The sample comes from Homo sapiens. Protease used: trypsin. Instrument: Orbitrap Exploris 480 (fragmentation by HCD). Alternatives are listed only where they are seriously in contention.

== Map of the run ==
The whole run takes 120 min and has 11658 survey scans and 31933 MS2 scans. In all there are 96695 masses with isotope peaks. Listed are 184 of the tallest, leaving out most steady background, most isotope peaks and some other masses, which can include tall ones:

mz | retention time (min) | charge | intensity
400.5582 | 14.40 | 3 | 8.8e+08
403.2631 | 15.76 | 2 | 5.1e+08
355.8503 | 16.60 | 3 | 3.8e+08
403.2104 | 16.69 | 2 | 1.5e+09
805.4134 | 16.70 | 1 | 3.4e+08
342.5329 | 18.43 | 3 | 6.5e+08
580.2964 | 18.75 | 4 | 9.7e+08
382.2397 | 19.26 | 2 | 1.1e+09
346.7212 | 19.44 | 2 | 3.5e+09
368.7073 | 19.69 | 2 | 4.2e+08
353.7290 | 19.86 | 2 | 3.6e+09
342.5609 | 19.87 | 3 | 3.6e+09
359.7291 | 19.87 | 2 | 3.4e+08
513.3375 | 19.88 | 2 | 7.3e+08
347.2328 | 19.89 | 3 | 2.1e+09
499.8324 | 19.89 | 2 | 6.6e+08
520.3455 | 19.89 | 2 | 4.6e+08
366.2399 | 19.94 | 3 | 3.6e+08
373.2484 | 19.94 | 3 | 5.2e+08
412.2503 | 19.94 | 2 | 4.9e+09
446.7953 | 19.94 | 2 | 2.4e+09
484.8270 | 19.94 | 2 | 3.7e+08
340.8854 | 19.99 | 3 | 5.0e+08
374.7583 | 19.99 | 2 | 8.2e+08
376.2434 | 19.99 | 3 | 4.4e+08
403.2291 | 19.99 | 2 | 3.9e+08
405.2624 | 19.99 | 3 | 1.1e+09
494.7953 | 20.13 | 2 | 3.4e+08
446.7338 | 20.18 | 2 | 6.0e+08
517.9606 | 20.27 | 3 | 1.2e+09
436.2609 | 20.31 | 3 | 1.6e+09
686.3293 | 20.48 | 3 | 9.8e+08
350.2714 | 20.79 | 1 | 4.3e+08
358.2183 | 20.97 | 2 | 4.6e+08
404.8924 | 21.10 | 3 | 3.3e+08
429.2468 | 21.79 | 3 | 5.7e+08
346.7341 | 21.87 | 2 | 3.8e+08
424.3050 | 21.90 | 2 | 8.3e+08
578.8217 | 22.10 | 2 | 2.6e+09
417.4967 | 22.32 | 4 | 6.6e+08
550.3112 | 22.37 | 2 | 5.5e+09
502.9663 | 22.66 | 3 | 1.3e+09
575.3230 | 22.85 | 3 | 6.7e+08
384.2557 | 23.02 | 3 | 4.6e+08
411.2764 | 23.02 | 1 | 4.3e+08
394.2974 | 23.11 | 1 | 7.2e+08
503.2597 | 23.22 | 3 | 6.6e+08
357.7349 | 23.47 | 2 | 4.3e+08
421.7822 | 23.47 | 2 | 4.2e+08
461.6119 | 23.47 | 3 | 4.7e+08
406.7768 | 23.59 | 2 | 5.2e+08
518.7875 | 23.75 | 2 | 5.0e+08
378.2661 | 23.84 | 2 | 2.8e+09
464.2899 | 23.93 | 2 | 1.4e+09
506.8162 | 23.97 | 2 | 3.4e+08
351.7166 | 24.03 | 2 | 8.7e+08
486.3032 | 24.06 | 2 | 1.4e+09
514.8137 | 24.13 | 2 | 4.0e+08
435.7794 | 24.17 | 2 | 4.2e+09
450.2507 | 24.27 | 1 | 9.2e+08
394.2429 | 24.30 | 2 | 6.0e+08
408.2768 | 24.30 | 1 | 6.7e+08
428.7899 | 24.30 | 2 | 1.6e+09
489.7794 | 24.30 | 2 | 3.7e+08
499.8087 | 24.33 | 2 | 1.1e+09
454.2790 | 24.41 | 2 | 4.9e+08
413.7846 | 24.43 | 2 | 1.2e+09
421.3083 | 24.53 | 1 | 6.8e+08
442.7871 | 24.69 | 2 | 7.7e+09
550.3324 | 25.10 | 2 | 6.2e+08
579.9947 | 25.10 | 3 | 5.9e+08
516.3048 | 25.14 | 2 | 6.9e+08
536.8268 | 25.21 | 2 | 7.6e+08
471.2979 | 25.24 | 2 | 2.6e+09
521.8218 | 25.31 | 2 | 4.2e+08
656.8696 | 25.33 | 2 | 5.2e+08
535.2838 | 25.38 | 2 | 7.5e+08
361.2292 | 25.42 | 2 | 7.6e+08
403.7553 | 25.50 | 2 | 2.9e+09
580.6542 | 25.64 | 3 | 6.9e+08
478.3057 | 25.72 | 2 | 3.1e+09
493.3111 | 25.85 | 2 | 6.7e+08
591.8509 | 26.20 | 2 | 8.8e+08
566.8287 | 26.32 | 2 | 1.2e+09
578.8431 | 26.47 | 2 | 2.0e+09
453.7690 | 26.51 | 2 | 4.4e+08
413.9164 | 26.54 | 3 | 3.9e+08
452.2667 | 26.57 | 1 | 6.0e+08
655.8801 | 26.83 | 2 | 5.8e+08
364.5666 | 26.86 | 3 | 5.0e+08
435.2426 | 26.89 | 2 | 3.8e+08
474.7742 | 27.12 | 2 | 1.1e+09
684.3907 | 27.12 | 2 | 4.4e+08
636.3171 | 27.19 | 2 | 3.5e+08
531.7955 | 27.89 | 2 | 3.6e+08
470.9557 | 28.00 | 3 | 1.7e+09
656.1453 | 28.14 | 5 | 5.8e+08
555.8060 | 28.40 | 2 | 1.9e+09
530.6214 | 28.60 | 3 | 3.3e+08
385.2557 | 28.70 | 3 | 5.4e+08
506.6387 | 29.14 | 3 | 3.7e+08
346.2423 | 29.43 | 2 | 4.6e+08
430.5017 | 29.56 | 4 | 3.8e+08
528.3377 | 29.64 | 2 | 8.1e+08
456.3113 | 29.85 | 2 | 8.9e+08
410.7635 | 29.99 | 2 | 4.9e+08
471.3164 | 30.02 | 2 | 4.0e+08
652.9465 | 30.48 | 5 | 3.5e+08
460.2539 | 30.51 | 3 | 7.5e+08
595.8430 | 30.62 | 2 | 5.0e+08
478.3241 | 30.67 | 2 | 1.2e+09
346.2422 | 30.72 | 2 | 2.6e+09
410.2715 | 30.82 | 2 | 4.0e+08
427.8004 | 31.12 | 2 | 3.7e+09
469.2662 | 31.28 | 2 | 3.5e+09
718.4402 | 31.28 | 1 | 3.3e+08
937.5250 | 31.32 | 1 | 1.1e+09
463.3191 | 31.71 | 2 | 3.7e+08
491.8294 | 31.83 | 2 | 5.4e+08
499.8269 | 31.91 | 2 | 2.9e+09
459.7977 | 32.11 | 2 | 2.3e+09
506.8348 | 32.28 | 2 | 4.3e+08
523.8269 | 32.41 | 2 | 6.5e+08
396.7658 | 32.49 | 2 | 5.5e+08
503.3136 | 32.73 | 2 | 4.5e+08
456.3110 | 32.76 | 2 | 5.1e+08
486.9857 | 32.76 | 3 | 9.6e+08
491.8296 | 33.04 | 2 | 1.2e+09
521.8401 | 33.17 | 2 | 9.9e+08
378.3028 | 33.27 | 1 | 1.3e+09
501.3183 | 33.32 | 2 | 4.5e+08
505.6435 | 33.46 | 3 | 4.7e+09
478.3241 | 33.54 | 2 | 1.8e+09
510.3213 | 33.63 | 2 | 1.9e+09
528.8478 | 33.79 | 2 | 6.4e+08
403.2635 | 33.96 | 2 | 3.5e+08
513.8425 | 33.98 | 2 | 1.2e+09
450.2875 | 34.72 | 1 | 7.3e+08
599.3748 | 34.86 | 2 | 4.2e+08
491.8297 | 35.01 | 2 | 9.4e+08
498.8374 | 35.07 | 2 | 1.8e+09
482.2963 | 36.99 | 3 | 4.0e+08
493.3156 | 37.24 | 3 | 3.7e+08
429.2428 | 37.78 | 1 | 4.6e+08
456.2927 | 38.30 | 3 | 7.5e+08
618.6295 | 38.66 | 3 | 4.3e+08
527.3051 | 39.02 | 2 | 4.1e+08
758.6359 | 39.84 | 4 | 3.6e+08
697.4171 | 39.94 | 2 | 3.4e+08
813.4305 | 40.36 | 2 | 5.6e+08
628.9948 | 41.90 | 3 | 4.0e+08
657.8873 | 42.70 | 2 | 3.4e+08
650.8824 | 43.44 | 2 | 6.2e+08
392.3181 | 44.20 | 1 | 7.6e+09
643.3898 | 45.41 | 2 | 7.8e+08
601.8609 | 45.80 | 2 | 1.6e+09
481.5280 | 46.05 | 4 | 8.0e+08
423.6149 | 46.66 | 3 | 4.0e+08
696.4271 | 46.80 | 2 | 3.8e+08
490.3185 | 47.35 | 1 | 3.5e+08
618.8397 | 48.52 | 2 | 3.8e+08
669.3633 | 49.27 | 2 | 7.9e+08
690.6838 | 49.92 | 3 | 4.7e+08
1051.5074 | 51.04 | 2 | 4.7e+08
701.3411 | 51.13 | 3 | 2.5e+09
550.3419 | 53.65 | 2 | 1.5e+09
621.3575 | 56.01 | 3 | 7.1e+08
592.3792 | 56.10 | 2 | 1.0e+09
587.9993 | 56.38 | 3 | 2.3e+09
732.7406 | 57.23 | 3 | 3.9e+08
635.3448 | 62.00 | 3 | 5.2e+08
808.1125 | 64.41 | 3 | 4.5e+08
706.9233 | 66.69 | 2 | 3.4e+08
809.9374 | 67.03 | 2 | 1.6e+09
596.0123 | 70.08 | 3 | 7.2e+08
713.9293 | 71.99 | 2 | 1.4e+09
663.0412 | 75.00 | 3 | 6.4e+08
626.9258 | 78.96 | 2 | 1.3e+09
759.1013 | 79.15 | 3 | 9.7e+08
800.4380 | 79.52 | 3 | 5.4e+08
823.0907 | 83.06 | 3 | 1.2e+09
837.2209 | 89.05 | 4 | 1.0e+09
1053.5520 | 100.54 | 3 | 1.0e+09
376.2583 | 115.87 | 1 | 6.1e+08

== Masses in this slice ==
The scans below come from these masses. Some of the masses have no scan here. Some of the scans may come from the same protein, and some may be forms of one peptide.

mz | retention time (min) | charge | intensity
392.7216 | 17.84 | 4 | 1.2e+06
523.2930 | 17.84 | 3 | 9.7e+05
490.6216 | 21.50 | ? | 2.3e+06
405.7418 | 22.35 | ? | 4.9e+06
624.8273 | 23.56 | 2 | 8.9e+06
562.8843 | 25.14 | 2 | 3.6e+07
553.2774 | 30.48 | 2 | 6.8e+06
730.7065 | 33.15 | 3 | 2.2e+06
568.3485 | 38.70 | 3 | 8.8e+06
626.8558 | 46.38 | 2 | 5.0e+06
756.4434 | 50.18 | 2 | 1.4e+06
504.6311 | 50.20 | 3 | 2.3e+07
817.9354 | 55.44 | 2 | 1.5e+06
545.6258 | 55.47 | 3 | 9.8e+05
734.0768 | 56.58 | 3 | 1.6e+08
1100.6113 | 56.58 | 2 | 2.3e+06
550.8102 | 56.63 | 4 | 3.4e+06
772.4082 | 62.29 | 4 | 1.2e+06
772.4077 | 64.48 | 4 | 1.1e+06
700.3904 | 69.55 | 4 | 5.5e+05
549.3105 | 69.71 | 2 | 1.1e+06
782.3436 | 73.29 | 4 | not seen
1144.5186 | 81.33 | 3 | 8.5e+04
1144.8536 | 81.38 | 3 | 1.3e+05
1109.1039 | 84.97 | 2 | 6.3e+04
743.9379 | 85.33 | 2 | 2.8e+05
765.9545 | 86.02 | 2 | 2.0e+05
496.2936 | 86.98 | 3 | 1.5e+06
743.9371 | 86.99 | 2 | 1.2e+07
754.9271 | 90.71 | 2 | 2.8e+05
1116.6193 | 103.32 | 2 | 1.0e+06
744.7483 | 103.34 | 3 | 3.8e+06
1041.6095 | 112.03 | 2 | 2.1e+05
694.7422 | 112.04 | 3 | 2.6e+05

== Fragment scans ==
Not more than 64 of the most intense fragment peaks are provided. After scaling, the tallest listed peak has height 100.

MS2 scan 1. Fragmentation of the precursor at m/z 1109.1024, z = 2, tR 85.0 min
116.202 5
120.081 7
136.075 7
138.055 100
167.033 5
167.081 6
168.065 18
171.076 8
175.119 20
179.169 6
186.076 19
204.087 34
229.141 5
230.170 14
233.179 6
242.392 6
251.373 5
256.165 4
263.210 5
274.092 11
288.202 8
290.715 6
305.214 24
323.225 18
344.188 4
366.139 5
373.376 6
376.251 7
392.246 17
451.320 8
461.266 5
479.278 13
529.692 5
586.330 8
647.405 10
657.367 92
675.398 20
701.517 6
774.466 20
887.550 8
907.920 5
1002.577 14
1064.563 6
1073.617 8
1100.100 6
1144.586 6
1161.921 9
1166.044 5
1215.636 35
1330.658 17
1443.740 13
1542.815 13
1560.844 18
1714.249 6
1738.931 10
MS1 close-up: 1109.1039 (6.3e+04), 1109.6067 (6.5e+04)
Candidates:
#1 (+304.21)-SSPVVIDASTAIDAPSNLR (99%)
Protein: Fibronectin (FN1, P02751)
Peak annotations:
175.119 → y1
288.202 → y2
305.214 → intact tag
392.246 → b1
461.266 → b2-H2O
479.278 → b2
586.330 → y5
647.405 → a4
657.367 → y6
675.398 → b4
774.466 → b5
887.550 → b6
1002.577 → b7
1073.617 → b8
1100.100 → parent-H2O++
1144.586 → y11
1215.636 → y12
1330.658 → y13
1443.740 → y14
1542.815 → y15
1560.844 → b13
1738.931 → y17

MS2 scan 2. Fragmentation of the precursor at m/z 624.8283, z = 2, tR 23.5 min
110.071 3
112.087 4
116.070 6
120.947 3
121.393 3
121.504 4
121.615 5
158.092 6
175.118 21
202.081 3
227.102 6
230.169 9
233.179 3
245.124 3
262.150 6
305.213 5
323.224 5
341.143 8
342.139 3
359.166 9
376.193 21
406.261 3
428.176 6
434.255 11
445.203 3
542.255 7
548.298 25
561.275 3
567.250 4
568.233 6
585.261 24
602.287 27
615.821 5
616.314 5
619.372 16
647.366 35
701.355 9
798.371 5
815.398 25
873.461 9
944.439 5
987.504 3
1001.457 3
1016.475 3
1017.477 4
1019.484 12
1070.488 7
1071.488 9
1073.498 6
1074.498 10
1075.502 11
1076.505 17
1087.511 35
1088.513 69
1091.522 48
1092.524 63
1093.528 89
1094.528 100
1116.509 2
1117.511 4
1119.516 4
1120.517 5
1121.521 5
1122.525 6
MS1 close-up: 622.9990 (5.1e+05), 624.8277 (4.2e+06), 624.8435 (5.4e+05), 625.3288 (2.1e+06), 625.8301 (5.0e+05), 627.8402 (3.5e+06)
Candidates:
#1 (+304.21)-ENVPENSR (99%)
Protein: Adapter SH3BGRL (SH3BGRL, O75368)
Peak annotations:
112.087 → imm. R-NH3
158.092 → y1-NH3
175.118 → y1
245.124 → y2-NH3
262.150 → y2
305.213 → intact tag
341.143 → int(PEN)
359.166 → y3-NH3
376.193 → y3
406.261 → a1
428.176 → int(PENS)
434.255 → b1
548.298 → b2
585.261 → y5-NH3
602.287 → y5
615.821 → parent-H2O++
616.314 → parent-NH3++
619.372 → a3
647.366 → b3
701.355 → y6
798.371 → y7-NH3
815.398 → y7
873.461 → b5
987.504 → b6

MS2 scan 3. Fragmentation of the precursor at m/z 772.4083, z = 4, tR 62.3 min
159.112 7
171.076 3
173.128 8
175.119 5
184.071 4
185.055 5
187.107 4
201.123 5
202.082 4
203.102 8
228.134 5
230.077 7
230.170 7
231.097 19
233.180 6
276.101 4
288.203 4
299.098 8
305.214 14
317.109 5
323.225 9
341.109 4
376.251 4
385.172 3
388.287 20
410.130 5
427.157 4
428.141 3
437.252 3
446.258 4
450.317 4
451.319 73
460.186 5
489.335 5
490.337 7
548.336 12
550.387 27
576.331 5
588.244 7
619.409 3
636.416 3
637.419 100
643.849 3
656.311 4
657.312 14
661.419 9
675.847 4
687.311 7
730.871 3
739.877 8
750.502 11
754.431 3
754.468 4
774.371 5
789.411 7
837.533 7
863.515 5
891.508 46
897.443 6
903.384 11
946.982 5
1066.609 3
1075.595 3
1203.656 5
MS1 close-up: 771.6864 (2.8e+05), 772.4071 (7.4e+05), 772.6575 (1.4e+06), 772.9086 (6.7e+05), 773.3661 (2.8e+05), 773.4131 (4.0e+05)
Candidates:
#1 TEIDK(+304.21)PSQM(+15.99)QVTDVQDNSISVK(+304.21) (99%)
Protein: Fibronectin (FN1, P02751)
Peak annotations:
159.112 → int(SV-CO)
173.128 → int(VT-CO)
184.071 → int(NS-H2O)
187.107 → int(SV)
201.123 → int(VT)
202.082 → int(NS)
203.102 → a2
228.134 → int(QV)
230.077 → int(DN)
231.097 → b2
276.101 → int(QM(+15.99))
299.098 → int(DNS-H2O)
305.214 → intact tag
317.109 → int(DNS)
437.252 → b5-H2O++
446.258 → b5++
451.319 → y1
460.186 → int(PSQM(+15.99))
548.336 → int(DK(+304.21))
550.387 → y2
588.244 → int(PSQM(+15.99)Q)
619.409 → y3-H2O
637.419 → y3
661.419 → int(IDK(+304.21))
675.847 → b9++
687.311 → int(PSQM(+15.99)QV)
730.871 → b10-H2O++
739.877 → b10++
750.502 → y4
789.411 → b11++
837.533 → y5
863.515 → a5
891.508 → b5
897.443 → b13++
946.982 → b14++
1066.609 → y7
1075.595 → b7
1203.656 → b8

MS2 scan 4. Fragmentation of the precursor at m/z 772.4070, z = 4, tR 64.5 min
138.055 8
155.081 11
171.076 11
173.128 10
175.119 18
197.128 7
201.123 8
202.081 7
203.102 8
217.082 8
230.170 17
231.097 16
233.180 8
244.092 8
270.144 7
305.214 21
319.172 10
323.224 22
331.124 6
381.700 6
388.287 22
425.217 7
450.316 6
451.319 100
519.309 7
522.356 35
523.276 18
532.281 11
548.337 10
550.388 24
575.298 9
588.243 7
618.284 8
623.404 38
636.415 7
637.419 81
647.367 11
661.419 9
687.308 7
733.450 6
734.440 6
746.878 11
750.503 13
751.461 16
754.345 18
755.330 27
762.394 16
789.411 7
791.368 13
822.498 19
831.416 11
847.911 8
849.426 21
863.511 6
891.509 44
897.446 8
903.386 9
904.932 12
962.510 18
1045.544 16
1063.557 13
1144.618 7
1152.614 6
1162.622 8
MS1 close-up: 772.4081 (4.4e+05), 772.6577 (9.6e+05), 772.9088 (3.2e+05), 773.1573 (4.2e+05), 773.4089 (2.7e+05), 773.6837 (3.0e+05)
Same precursor as scan 3, but 2 min later. Shared peaks include that scan's b2, b5, b11++, b13++, y1, y2, y3 and y4.
Candidates:
#1 TEIDK(+304.21)PSQM(+15.99)QVTDVQDNSISVK(+304.21) (70%)
#2 TEIDK(+304.21)P(+15.99)SQMQVTDVQDNSISVK(+304.21) (20%)
Protein: Fibronectin (FN1, P02751)
Peak annotations, assuming the first:
203.102 → a2
231.097 → b2
305.214 → intact tag
451.319 → y1
550.388 → y2
588.243 → int(PSQM(+15.99)Q)
637.419 → y3
647.367 → y9++
661.419 → int(IDK(+304.21))
687.308 → int(PSQM(+15.99)QV)
750.503 → y4
789.411 → b11++
831.416 → b12-NH3++
863.511 → a5
891.509 → b5
897.446 → b13++

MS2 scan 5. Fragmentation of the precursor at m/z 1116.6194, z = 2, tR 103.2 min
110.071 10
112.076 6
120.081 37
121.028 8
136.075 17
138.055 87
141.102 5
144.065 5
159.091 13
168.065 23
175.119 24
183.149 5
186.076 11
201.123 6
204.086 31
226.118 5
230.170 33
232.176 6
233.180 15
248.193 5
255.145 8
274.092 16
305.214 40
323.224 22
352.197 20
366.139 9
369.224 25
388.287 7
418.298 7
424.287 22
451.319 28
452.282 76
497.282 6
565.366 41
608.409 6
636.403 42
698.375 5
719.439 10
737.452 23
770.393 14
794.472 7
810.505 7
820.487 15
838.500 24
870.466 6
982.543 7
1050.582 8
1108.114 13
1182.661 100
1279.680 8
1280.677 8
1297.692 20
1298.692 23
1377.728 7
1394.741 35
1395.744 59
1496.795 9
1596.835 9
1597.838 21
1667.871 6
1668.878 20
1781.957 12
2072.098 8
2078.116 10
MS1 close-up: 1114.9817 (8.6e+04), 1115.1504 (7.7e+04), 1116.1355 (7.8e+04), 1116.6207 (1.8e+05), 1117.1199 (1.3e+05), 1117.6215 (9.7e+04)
Candidates:
#1 (+304.21)-FLATTPN(+0.98)SLLVSWQPPR (99%)
Protein: Fibronectin (FN1, P02751)
Peak annotations:
120.081 → imm. F
159.091 → imm. W
175.119 → y1
201.123 → int(SL)
226.118 → int(QP)
255.145 → y2-NH3
305.214 → intact tag
352.197 → y3-NH3
369.224 → y3
424.287 → a1
452.282 → b1
497.282 → y4
565.366 → b2
608.409 → a3
636.403 → b3
719.439 → b4-H2O
737.452 → b4
770.393 → y6
810.505 → a5
820.487 → b5-H2O
838.500 → b5
982.543 → y8
1050.582 → b7
1108.114 → parent-NH3++
1182.661 → y10
1279.680 → y11-H2O
1280.677 → y11-H2O M+1
1297.692 → y11
1298.692 → y11 M+1
1394.741 → y12
1395.744 → y12 M+1
1596.835 → y14
1667.871 → y15

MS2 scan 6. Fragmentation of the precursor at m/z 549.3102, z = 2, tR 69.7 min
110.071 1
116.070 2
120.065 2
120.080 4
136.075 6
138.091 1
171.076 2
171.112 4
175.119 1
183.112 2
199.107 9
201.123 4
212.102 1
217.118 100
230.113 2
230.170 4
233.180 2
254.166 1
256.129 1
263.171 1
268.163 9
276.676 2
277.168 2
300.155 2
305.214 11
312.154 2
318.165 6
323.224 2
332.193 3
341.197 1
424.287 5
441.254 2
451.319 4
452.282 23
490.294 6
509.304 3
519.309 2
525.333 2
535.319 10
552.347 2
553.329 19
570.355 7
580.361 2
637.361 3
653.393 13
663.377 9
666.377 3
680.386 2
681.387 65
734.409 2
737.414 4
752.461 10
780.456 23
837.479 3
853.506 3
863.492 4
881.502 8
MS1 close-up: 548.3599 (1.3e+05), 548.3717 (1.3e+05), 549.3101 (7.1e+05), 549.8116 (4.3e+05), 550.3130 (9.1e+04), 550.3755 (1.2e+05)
Candidates:
#1 (+304.21)-FTQVTPT (99%)
Protein: Fibronectin (FN1, P02751)
Peak annotations:
120.065 → y1
120.080 → imm. F
183.112 → int(VT-H2O)
199.107 → y2-H2O
201.123 → int(VT)
212.102 → int(TQ-H2O)
217.118 → y2
230.113 → int(TQ)
300.155 → y3-H2O
305.214 → intact tag
318.165 → y3
424.287 → a1
452.282 → b1
525.333 → a2
535.319 → b2-H2O
553.329 → b2
653.393 → a3
663.377 → b3-H2O
681.387 → b3
752.461 → a4
780.456 → b4
853.506 → a5
863.492 → b5-H2O
881.502 → b5

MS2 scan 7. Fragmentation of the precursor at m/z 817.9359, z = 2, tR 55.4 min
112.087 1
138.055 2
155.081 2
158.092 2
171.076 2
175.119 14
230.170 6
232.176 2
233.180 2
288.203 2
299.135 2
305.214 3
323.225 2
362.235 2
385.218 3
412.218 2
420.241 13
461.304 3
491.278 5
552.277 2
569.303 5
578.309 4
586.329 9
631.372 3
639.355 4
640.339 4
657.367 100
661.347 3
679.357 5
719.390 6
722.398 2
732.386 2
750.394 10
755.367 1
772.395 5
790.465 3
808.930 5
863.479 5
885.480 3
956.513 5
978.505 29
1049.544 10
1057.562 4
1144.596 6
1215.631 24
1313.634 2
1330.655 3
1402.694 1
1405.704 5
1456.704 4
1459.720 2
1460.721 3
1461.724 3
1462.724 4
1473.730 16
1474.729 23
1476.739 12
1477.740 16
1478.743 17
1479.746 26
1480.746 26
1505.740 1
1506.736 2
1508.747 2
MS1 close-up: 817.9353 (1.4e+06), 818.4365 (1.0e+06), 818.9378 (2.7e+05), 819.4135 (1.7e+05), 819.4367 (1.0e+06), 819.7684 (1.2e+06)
Compared with scan 1, this peptide measures about 582.33 Da lighter. Shared peaks include that scan's y1, y2, y5, y6, y11 and y12. Shifted by that mass: scan 1's b7 to 420.241 (b1 here), b8 to 491.278 (b2 here), b13 to 978.505 (b7 here).
Candidates:
#1 (+304.21)-DASTAIDAPSNLR (99%)
Protein: Fibronectin (FN1, P02751)
Peak annotations:
112.087 → imm. R-NH3
158.092 → y1-NH3
175.119 → y1
288.203 → y2
299.135 → int(PSN)
305.214 → intact tag
385.218 → y3-NH3
412.218 → int(PSNL)
420.241 → b1
491.278 → b2
569.303 → y5-NH3
578.309 → b3
586.329 → y5
639.355 → y6-H2O
640.339 → y6-NH3
657.367 → y6
661.347 → b4-H2O
679.357 → b4
722.398 → a5
732.386 → b5-H2O
750.394 → b5
755.367 → y7-NH3
772.395 → y7
808.930 → parent-H2O++
863.479 → b6
885.480 → y8
956.513 → y9
978.505 → b7
1049.544 → b8
1057.562 → y10
1144.596 → y11
1215.631 → y12

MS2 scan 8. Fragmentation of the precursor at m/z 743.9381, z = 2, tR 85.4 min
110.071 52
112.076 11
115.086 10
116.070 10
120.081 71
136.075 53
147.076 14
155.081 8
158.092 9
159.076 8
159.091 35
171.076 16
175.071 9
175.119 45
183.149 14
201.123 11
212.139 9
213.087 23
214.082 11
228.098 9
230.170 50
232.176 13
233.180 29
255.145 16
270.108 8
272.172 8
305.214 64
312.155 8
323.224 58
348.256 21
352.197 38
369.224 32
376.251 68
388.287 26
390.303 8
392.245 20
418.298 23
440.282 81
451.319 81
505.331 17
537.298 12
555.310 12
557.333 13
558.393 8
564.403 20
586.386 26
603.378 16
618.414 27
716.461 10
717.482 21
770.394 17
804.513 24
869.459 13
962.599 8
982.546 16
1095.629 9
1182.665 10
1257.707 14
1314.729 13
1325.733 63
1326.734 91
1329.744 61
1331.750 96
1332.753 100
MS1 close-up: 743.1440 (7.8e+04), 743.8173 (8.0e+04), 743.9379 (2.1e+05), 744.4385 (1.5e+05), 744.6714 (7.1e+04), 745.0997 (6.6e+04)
Relative to scan 5, the neutral mass is about 745.36 Da lighter. The peaks in common include scan 5's y1, y3, y6 and y8.
Candidates:
#1 (+304.21)-SLLVSWQPPR (99%)
Protein: Fibronectin (FN1, P02751)
Peak annotations:
158.092 → y1-NH3
159.091 → imm. W
175.119 → y1
255.145 → y2-NH3
272.172 → y2
305.214 → intact tag
352.197 → y3-NH3
369.224 → y3
392.245 → b1
505.331 → b2
618.414 → b3
717.482 → b4
770.394 → y6
804.513 → b5
869.459 → y7
982.546 → y8
1095.629 → y9

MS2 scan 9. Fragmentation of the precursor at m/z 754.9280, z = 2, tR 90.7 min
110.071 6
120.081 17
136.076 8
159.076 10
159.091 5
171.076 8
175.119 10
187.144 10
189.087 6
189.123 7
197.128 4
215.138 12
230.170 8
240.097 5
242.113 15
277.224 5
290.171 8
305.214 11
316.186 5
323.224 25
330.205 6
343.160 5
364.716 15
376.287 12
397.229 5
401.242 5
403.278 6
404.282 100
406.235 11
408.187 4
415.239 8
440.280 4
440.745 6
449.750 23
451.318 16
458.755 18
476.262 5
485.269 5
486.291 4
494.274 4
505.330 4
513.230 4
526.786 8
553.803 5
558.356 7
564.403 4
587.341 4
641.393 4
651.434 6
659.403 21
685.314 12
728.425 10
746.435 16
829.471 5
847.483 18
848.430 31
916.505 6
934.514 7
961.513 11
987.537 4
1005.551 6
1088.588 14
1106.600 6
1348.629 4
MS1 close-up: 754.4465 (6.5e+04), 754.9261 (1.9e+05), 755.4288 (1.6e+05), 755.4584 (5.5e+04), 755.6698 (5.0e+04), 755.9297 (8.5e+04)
Candidates:
#1 (+304.21)-VPGTSTSATLTGL (99%)
Protein: Fibronectin (FN1, P02751)
Peak annotations:
189.123 → y2
290.171 → y3
305.214 → intact tag
316.186 → int(TLT)
343.160 → int(PGTS)
376.287 → a1
404.282 → b1
486.291 → y5-H2O
558.356 → b3
641.393 → b4-H2O
659.403 → b4
728.425 → b5-H2O
746.435 → b5
829.471 → b6-H2O
847.483 → b6
916.505 → b7-H2O
934.514 → b7
987.537 → b8-H2O
1005.551 → b8
1088.588 → b9-H2O
1106.600 → b9

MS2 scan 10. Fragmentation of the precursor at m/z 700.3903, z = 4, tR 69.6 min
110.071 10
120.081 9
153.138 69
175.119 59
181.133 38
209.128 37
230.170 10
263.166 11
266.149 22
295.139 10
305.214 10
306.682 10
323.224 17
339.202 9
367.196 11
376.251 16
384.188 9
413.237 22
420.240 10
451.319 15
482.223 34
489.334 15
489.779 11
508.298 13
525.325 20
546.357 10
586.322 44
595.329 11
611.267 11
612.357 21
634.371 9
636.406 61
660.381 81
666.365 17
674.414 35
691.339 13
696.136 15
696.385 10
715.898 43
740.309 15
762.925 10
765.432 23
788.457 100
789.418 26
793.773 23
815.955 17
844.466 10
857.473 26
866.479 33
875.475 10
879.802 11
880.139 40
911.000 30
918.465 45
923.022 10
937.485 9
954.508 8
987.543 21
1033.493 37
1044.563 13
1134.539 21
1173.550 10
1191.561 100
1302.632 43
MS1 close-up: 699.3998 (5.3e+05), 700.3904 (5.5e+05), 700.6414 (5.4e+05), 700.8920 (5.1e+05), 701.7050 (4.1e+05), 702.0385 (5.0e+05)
Candidates:
#1 (+304.21)-DTLTSRPAQGVVTTLENVSPPRR (99%)
Protein: Fibronectin (FN1, P02751)
Peak annotations:
175.119 → y1
263.166 → y4++
305.214 → intact tag
306.682 → y5++
413.237 → y7++
420.240 → b1
489.779 → b6++
508.298 → y4-NH3
525.325 → y4
595.329 → y5-NH3
612.357 → y5
634.371 → b3
666.365 → b10++
696.136 → parent-NH3++++
696.385 → parent-NH3++++ M+1
715.898 → b11++
762.925 → y14++
765.432 → b12++
793.773 → y22+++
815.955 → b13++
857.473 → b14-H2O++
866.479 → b14++
875.475 → b22+++
911.000 → y17++
923.022 → b15++
937.485 → y8-NH3
954.508 → y8
987.543 → b16++
1044.563 → b17++

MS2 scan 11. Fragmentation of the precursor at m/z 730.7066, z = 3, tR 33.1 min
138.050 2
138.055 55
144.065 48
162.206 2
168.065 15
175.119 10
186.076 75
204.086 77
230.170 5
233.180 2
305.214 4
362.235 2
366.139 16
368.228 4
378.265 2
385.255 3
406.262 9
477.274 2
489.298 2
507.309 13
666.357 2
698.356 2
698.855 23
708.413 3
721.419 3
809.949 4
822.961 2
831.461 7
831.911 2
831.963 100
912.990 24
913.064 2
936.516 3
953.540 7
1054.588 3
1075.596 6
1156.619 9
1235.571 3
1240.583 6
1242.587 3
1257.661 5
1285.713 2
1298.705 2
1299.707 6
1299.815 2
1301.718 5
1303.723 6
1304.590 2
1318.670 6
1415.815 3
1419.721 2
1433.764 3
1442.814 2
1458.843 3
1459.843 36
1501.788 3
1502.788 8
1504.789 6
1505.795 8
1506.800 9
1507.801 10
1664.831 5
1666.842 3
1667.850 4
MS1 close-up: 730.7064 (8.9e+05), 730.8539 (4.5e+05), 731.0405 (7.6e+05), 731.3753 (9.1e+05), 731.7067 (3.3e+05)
Candidates:
#1 (+304.21)-TTPPTTATPIR, carrying O-linked sugar of composition HexNAc2Hex2 (+730.264 Da) at an undetermined site (90%)
Protein: Fibronectin (FN1, P02751)
Peak annotations:
138.055 → HexNAc fragment
144.065 → HexNAc fragment
168.065 → HexNAc-2H2O
175.119 → y1
186.076 → HexNAc-H2O
204.086 → HexNAc
305.214 → intact tag
366.139 → HexHexNAc
368.228 → y3-NH3
378.265 → a1
385.255 → y3
406.262 → b1
477.274 → y9++
489.298 → b2-H2O
507.309 → b2
831.963 → Y1++
936.516 → y9-NH3
953.540 → y9
1054.588 → y10
1075.596 → b8
1459.843 → Y0

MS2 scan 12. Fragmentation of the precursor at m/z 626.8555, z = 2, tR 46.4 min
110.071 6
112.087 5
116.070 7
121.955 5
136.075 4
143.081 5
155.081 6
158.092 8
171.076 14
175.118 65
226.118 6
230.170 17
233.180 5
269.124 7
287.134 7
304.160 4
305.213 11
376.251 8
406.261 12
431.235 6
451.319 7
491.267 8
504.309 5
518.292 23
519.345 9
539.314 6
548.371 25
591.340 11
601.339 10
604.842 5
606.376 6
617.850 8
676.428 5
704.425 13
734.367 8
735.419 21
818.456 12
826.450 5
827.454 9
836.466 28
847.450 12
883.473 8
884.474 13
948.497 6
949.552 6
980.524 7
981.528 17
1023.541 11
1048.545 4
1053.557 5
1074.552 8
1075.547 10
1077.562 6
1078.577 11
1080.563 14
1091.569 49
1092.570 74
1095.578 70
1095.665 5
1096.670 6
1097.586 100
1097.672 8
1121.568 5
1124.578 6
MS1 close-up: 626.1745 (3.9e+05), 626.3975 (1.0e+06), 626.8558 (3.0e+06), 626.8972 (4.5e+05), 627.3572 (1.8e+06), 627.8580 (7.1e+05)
Candidates:
#1 (+304.21)-TISETIER (99%)
Protein: Threonine--tRNA ligase 1, cytoplasmic (TARS1, P26639)
Peak annotations:
112.087 → imm. R-NH3
158.092 → y1-NH3
175.118 → y1
287.134 → y2-NH3
304.160 → y2
305.213 → intact tag
406.261 → b1
518.292 → y4
519.345 → b2
606.376 → b3
617.850 → parent-H2O++
734.367 → y6
735.419 → b4
818.456 → b5-H2O
836.466 → b5
847.450 → y7
949.552 → b6

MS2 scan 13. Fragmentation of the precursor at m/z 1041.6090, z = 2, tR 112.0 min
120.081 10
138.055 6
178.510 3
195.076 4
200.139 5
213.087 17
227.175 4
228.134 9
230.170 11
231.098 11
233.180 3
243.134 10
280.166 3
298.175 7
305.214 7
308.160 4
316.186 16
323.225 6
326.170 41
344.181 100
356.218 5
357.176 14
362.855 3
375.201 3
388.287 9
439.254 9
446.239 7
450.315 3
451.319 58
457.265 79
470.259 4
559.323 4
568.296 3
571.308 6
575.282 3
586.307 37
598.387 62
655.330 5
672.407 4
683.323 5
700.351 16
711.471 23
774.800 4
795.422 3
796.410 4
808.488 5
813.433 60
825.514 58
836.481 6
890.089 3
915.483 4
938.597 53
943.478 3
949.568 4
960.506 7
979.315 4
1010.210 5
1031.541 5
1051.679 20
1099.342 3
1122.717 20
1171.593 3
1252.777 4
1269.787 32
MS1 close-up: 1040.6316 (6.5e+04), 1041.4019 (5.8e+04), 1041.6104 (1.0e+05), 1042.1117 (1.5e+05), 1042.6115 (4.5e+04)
Candidates:
#1 (+42.01)-STLLENIFAIINLFK(+304.21) (99%)
Protein: Filaggrin (FLG, P20930), a common contaminant
Peak annotations:
120.081 → imm. F
200.139 → int(NI-CO)
213.087 → b2-H2O
227.175 → int(LL)
228.134 → int(NI)
231.098 → b2
243.134 → int(LE)
305.214 → intact tag
316.186 → a3
326.170 → b3-H2O
344.181 → b3
356.218 → int(LLE)
357.176 → int(LEN)
375.201 → int(NIF)
439.254 → b4-H2O
446.239 → int(NIFA)
451.319 → y1
457.265 → b4
470.259 → int(LLEN)
568.296 → b5-H2O
586.307 → b5
598.387 → y2
683.323 → b6-NH3
700.351 → b6
711.471 → y3
795.422 → b7-H2O
796.410 → b7-NH3
808.488 → y4-NH3
813.433 → b7
825.514 → y4
938.597 → y5
943.478 → b8-NH3
960.506 → b8
1031.541 → b9
1051.679 → y6
1122.717 → y7
1269.787 → y8

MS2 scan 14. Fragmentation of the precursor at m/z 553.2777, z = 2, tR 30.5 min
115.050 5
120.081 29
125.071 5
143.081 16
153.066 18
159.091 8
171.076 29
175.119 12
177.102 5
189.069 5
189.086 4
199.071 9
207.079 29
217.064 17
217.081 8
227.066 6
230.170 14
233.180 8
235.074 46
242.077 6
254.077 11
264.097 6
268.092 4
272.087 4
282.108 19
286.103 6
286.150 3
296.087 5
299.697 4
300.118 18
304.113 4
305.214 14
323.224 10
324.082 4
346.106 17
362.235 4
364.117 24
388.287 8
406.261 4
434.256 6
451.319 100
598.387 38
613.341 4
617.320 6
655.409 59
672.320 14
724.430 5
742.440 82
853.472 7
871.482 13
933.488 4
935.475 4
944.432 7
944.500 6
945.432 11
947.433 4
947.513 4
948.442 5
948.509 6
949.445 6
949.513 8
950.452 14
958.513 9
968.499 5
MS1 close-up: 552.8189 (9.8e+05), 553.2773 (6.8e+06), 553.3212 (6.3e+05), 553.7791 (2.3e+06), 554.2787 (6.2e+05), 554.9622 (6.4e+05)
Candidates:
#1 M(+15.99)SESGFK(+304.21) (99%)
Protein: Fibronectin (FN1, P02751)
Peak annotations:
120.081 → imm. F
171.076 → b2-CH4SO
189.086 → int(SE-CO)
199.071 → int(SE-H2O)
207.079 → a2
217.064 → b2-H2O
217.081 → int(SE)
235.074 → b2
286.103 → int(SES-H2O)
300.118 → b3-CH4SO
304.113 → int(SES)
305.214 → intact tag
346.106 → b3-H2O
364.117 → b3
451.319 → y1
598.387 → y2
655.409 → y3
724.430 → y4-H2O
742.440 → y4
853.472 → y5-H2O
871.482 → y5
958.513 → y6

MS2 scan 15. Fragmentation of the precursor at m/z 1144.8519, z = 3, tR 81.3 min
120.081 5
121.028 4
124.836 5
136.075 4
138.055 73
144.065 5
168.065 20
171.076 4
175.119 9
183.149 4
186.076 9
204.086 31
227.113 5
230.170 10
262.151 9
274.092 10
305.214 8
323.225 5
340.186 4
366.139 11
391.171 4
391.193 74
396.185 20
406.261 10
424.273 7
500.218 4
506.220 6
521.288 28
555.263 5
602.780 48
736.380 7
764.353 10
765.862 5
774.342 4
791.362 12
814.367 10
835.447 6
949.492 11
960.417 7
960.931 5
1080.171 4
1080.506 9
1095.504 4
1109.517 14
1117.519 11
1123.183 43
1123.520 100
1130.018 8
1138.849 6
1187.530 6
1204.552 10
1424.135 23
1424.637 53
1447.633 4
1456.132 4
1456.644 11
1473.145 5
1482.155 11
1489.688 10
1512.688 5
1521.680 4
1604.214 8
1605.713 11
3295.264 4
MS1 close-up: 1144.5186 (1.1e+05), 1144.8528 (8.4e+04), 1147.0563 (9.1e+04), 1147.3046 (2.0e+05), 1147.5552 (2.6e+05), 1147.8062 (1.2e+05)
Candidates:
#1 (+304.21)-TN(+0.98)TNVNC(+57.02)PIEC(+57.02)FM(+15.99)PLDVQADREDSRE picked at isotope +1 (90%)
Protein: Fibronectin (FN1, P02751)
Peak annotations:
120.081 → imm. F
305.214 → intact tag
340.186 → int(PIE)
391.193 → y3
396.185 → y6++
406.261 → b1
500.218 → int(C(+57.02)PIE)
506.220 → y4
521.288 → b2
602.780 → y10++
736.380 → b4
774.342 → y6-NH3
791.362 → y6
835.447 → b5
949.492 → b6
1109.517 → b7
1123.183 → parent-CH4SO+++
1123.520 → parent-CH4SO+++ M+1
1138.849 → parent-NH3+++
1187.530 → y10-NH3
1204.552 → y10
1424.135 → y24-CH4SO++
1424.637 → y24-CH4SO++ M+1
1447.633 → y24-NH3++
1456.132 → y24++
1456.644 → y24++ M+1
1512.688 → y13-NH3

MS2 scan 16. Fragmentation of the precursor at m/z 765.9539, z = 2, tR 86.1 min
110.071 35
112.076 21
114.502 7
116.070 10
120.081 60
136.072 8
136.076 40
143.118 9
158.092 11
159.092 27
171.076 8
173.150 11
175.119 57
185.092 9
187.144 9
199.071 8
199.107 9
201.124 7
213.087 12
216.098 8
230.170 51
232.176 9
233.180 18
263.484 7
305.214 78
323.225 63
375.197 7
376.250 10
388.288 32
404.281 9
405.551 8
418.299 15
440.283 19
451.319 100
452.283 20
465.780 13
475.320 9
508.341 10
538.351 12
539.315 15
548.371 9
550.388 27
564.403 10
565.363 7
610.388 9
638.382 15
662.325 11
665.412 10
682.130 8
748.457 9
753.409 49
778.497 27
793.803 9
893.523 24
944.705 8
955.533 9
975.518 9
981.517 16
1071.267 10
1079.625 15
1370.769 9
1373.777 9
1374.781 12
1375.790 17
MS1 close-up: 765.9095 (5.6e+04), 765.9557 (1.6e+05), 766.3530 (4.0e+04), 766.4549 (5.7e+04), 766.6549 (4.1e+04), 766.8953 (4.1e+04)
Candidates:
#1 (+304.21)-FSVN(+0.98)LDVK(+304.21) (99%)
Protein: Alpha-crystallin B chain (CRYAB, P02511)
Peak annotations:
120.081 → imm. F
305.214 → intact tag
451.319 → y1
452.283 → b1
539.315 → b2
550.388 → y2
610.388 → a3
638.382 → b3
665.412 → y3
753.409 → b4
778.497 → y4
893.523 → y5
981.517 → b6
1079.625 → y7

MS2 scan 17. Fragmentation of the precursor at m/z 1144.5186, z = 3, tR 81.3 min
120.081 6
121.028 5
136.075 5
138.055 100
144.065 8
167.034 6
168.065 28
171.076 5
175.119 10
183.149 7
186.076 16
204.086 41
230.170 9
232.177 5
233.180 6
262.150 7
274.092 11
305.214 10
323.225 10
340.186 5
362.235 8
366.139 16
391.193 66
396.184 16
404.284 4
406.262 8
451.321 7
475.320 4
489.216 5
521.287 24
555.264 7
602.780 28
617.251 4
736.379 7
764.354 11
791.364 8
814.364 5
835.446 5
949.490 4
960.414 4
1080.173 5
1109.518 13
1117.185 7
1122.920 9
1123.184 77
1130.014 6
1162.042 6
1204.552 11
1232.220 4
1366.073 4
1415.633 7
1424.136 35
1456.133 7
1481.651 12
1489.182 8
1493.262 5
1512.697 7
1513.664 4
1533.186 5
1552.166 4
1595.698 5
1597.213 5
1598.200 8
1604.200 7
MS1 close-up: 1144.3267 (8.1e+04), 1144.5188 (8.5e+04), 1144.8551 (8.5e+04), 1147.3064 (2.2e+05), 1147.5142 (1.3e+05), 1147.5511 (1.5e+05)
Candidates:
#1 (+304.21)-TN(+0.98)TNVNC(+57.02)PIEC(+57.02)FM(+15.99)PLDVQADREDSRE (55%)
#2 (+304.21)-TN(+0.98)TNVNC(+57.02)P(+15.99)IEC(+57.02)FMPLDVQADREDSRE (30%)
Protein: Fibronectin (FN1, P02751)
Peak annotations, assuming the first:
120.081 → imm. F
305.214 → intact tag
340.186 → int(PIE)
391.193 → y3
396.184 → y6++
406.262 → b1
489.216 → y8++
521.287 → b2
602.780 → y10++
617.251 → y5-H2O
736.379 → b4
791.364 → y6
835.446 → b5
949.490 → b6
1109.518 → b7
1123.184 → parent-CH4SO+++
1204.552 → y10
1415.633 → y12-NH3
1424.136 → y24-CH4SO++
1456.133 → y24++
1512.697 → y13-NH3

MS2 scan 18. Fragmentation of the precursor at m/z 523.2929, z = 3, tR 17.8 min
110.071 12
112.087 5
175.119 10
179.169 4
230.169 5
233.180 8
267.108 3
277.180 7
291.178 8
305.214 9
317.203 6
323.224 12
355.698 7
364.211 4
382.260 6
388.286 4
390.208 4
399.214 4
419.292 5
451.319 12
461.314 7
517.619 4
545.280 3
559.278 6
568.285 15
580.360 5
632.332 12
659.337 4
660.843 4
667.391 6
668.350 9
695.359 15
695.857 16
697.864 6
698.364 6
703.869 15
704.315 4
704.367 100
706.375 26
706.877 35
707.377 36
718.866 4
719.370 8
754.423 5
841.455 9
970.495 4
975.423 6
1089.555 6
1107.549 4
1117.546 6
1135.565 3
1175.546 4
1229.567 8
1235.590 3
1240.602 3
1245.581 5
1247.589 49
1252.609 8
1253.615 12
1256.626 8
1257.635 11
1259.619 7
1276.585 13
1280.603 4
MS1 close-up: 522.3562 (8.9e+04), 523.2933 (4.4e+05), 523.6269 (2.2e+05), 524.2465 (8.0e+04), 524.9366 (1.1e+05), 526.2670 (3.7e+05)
Candidates:
#1 (+304.21)-RHESSSEK(+304.21) (99%)
Protein: Filaggrin (FLG, P20930), a common contaminant
Peak annotations:
110.071 → imm. H
112.087 → imm. R-NH3
291.178 → b2-NH3++
305.214 → intact tag
355.698 → b3-NH3++
364.211 → b3++
399.214 → b4-NH3++
451.319 → y1
461.314 → b1
517.619 → parent-NH3+++
545.280 → y7-H2O++
559.278 → b7++
580.360 → y2
667.391 → y3
754.423 → y4
841.455 → y5
970.495 → y6
1089.555 → a7
1107.549 → y7
1117.546 → b7

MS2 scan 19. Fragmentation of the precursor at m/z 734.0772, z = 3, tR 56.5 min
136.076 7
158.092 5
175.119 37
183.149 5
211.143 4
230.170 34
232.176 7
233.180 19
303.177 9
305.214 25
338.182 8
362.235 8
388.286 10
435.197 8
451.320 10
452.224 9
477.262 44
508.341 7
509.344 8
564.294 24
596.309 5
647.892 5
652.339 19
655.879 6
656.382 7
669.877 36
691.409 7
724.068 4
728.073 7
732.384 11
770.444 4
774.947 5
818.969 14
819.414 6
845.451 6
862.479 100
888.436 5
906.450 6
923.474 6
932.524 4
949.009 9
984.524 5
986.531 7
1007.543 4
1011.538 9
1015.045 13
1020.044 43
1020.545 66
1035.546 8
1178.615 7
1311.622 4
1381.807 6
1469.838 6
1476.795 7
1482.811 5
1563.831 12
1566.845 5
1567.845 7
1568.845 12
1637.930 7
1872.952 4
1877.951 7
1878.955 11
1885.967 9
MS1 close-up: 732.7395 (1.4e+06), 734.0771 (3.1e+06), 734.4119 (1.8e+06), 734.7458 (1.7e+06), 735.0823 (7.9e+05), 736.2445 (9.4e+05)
Candidates:
#1 (+304.21)-GDSPASSK(+304.21)PISINYR (99%)
Protein: Fibronectin (FN1, P02751)
Peak annotations:
136.076 → imm. Y
158.092 → y1-NH3
175.119 → y1
183.149 → int(PI-CO)
211.143 → int(PI)
305.214 → intact tag
338.182 → y2
362.235 → b1
435.197 → y3-NH3
452.224 → y3
477.262 → b2
564.294 → b3
647.892 → y8++
652.339 → y5
669.877 → b8++
691.409 → y9++
728.073 → parent-H2O+++
732.384 → b5
770.444 → y11++
774.947 → b10++
818.969 → y12++
819.414 → b6
845.451 → y7-NH3
862.479 → y7
888.436 → b7-H2O
906.450 → b7
1381.807 → y9

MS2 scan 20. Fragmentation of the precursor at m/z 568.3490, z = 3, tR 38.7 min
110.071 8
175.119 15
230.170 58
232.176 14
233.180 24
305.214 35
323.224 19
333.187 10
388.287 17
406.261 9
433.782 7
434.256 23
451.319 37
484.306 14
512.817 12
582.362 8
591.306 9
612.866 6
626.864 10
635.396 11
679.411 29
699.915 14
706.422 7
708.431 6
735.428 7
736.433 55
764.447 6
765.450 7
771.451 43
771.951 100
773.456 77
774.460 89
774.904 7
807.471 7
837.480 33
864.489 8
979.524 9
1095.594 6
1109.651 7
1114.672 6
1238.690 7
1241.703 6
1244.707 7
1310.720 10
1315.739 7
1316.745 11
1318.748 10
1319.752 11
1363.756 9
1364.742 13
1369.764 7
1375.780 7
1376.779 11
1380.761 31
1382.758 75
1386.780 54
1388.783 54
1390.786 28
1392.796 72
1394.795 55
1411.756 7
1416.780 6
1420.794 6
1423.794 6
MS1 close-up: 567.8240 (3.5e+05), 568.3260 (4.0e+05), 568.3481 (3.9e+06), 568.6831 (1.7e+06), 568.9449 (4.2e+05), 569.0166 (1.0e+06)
Candidates:
#1 (+304.21)-EK(+304.21)TGPMK(+304.21) (99%)
Protein: Fibronectin (FN1, P02751)
Peak annotations:
305.214 → intact tag
406.261 → a1
433.782 → b2++
434.256 → b1
451.319 → y1
484.306 → b3++
512.817 → b4++
582.362 → y2
626.864 → b6++
635.396 → y6++
679.411 → y3
736.433 → y4
837.480 → y5

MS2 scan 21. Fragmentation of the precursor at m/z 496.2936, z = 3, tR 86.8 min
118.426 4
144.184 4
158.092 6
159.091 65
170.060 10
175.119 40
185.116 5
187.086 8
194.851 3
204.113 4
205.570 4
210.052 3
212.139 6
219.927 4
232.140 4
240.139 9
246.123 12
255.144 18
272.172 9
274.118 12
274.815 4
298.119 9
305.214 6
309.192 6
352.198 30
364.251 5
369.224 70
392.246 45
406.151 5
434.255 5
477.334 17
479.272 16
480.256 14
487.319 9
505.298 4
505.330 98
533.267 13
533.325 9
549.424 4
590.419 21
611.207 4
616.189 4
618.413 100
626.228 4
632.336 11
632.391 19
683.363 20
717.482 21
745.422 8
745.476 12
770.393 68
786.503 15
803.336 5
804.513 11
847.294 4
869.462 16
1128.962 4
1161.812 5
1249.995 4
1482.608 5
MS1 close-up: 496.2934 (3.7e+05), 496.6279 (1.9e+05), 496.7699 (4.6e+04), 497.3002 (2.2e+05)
Same neutral mass as scan 8, in a different charge state. Recurring here: that scan's b3, b4, b5, y1, y2, y3, y6 and y7.
Candidates:
#1 (+304.21)-SLLVSWQPPR (99%)
Protein: Fibronectin (FN1, P02751)
Peak annotations:
158.092 → y1-NH3
159.091 → imm. W
175.119 → y1
185.116 → y3++
246.123 → int(SW-CO)
255.144 → y2-NH3
272.172 → y2
274.118 → int(SW)
305.214 → intact tag
352.198 → y3-NH3
364.251 → a1
369.224 → y3
392.246 → b1
477.334 → a2
479.272 → y4-H2O
480.256 → y4-NH3
487.319 → b2-H2O
505.330 → b2
590.419 → a3
618.413 → b3
683.363 → y5
717.482 → b4
770.393 → y6
786.503 → b5-H2O
804.513 → b5
869.462 → y7

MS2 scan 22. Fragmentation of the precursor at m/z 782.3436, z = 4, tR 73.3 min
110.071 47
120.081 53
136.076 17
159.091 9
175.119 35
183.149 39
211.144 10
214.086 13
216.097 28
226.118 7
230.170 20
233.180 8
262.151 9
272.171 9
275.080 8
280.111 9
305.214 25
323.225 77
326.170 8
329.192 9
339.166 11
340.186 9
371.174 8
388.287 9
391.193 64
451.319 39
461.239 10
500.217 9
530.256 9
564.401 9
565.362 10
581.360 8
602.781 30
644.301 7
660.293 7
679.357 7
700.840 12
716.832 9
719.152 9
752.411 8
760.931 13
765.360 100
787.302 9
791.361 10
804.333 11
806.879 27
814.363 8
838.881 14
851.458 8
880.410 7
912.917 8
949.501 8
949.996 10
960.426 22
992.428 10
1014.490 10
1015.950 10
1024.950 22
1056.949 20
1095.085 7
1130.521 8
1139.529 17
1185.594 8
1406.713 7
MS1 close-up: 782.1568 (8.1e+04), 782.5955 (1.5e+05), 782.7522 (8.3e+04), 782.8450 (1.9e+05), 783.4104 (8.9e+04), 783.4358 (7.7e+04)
Candidates:
#1 TNTNVNC(+57.02)PIEC(+57.02)FM(+15.99)PLDVQADREDSRE (99%)
Protein: Fibronectin (FN1, P02751)
Peak annotations:
120.081 → imm. F
216.097 → b2
326.170 → int(PLD)
340.186 → int(PIE)
371.174 → int(C(+57.02)PI)
391.193 → y3
500.217 → int(C(+57.02)PIE)
530.256 → b5
602.781 → y10++
644.301 → b6
660.293 → y11++
716.832 → y12++
765.360 → y13++
787.302 → b7-NH3
791.361 → y6
804.333 → b7
806.879 → y14-CH4SO++
838.881 → y14++
960.426 → y16-CH4SO++
992.428 → y16++
1024.950 → y17-CH4SO++
1056.949 → y17++

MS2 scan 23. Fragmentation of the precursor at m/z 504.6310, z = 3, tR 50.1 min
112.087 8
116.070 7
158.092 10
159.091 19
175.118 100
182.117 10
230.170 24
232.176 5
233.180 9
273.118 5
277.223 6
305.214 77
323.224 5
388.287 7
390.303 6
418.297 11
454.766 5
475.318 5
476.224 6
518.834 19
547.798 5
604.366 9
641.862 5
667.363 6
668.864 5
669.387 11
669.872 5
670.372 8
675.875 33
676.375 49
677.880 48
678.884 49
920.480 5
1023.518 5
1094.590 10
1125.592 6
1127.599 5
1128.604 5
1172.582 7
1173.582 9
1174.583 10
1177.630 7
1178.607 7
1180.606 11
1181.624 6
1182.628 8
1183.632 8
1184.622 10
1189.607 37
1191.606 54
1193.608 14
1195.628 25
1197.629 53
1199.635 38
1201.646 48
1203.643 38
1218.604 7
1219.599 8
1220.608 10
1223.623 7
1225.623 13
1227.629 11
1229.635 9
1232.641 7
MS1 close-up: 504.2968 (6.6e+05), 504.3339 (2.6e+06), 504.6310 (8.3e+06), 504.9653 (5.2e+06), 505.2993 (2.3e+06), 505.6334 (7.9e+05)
Candidates:
#1 (+304.21)-IGEK(+304.21)WDR (95%)
Protein: Fibronectin (FN1, P02751)
Peak annotations:
112.087 → imm. R-NH3
158.092 → y1-NH3
159.091 → imm. W
175.118 → y1
273.118 → y2-NH3
305.214 → intact tag
390.303 → a1
418.297 → b1
454.766 → y4++
475.318 → b2
476.224 → y3
518.834 → b4++
547.798 → y6++
604.366 → b3
669.387 → b6++
1094.590 → y6

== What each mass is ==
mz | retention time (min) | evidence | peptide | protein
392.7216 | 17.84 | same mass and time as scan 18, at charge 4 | (+304.21)-RHESSSEK(+304.21) | FLG, a contaminant
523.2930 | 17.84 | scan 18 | (+304.21)-RHESSSEK(+304.21) | FLG, a contaminant
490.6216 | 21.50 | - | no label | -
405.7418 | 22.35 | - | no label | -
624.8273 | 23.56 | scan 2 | (+304.21)-ENVPENSR | SH3BGRL
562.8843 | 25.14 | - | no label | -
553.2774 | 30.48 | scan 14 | M(+15.99)SESGFK(+304.21) | FN1
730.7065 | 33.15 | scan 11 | (+304.21)-TTPPTTATPIR + O-linked sugar of composition HexNAc2Hex2 (+730.264 Da) (site open) | FN1
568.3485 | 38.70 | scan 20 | (+304.21)-EK(+304.21)TGPMK(+304.21) | FN1
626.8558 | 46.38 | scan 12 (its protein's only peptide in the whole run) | (+304.21)-TISETIER | TARS1 (rests on one peptide)
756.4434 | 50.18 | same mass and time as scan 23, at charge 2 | (+304.21)-IGEK(+304.21)WDR | FN1
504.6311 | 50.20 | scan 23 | (+304.21)-IGEK(+304.21)WDR | FN1
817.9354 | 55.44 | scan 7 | (+304.21)-DASTAIDAPSNLR | FN1
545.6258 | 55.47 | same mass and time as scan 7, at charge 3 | (+304.21)-DASTAIDAPSNLR | FN1
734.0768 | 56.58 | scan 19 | (+304.21)-GDSPASSK(+304.21)PISINYR | FN1
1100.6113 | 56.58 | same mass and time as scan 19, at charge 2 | (+304.21)-GDSPASSK(+304.21)PISINYR | FN1
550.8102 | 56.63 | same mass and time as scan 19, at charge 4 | (+304.21)-GDSPASSK(+304.21)PISINYR | FN1
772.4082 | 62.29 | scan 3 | TEIDK(+304.21)PSQM(+15.99)QVTDVQDNSISVK(+304.21) | FN1
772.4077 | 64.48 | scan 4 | TEIDK(+304.21)PSQM(+15.99)QVTDVQDNSISVK(+304.21) (site uncertain) | FN1
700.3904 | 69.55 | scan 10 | (+304.21)-DTLTSRPAQGVVTTLENVSPPRR | FN1
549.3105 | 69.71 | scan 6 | (+304.21)-FTQVTPT | FN1
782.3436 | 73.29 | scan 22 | TNTNVNC(+57.02)PIEC(+57.02)FM(+15.99)PLDVQADREDSRE | FN1
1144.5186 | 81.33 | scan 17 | (+304.21)-TN(+0.98)TNVNC(+57.02)PIEC(+57.02)FM(+15.99)PLDVQADREDSRE (site uncertain) | FN1
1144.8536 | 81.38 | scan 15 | (+304.21)-TN(+0.98)TNVNC(+57.02)PIEC(+57.02)FM(+15.99)PLDVQADREDSRE picked at isotope +1 | FN1
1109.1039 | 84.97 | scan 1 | (+304.21)-SSPVVIDASTAIDAPSNLR | FN1
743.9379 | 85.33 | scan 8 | (+304.21)-SLLVSWQPPR | FN1
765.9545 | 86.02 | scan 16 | (+304.21)-FSVN(+0.98)LDVK(+304.21) | CRYAB
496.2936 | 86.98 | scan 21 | (+304.21)-SLLVSWQPPR | FN1
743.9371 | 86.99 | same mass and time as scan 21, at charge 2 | (+304.21)-SLLVSWQPPR | FN1
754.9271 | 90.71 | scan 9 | (+304.21)-VPGTSTSATLTGL | FN1
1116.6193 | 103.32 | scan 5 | (+304.21)-FLATTPN(+0.98)SLLVSWQPPR | FN1
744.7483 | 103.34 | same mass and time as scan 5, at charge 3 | (+304.21)-FLATTPN(+0.98)SLLVSWQPPR | FN1
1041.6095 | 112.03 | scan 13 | (+42.01)-STLLENIFAIINLFK(+304.21) | FLG, a contaminant
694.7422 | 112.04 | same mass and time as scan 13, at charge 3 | (+42.01)-STLLENIFAIINLFK(+304.21) | FLG, a contaminant

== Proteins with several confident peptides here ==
- Scans 1, 3, 4, 5, 6, 7, 8, 9, 10, 11, 14, 15, 17, 19, 20, 21, 22 and 23: 14 peptides of Fibronectin (FN1, P02751). These scans cover residues 1616-1652, 1821-1827, 1851-1857, 1888-1910, 1983-2018, 2151-2161, 2241-2253, 2315-2321, 2351-2357 and 2452-2477 of its 2477 residues.
- Scans 13 and 18: 2 peptides of Filaggrin (FLG, P20930), a common contaminant. These scans cover residues 2-16 and 151-158 of its 4061 residues.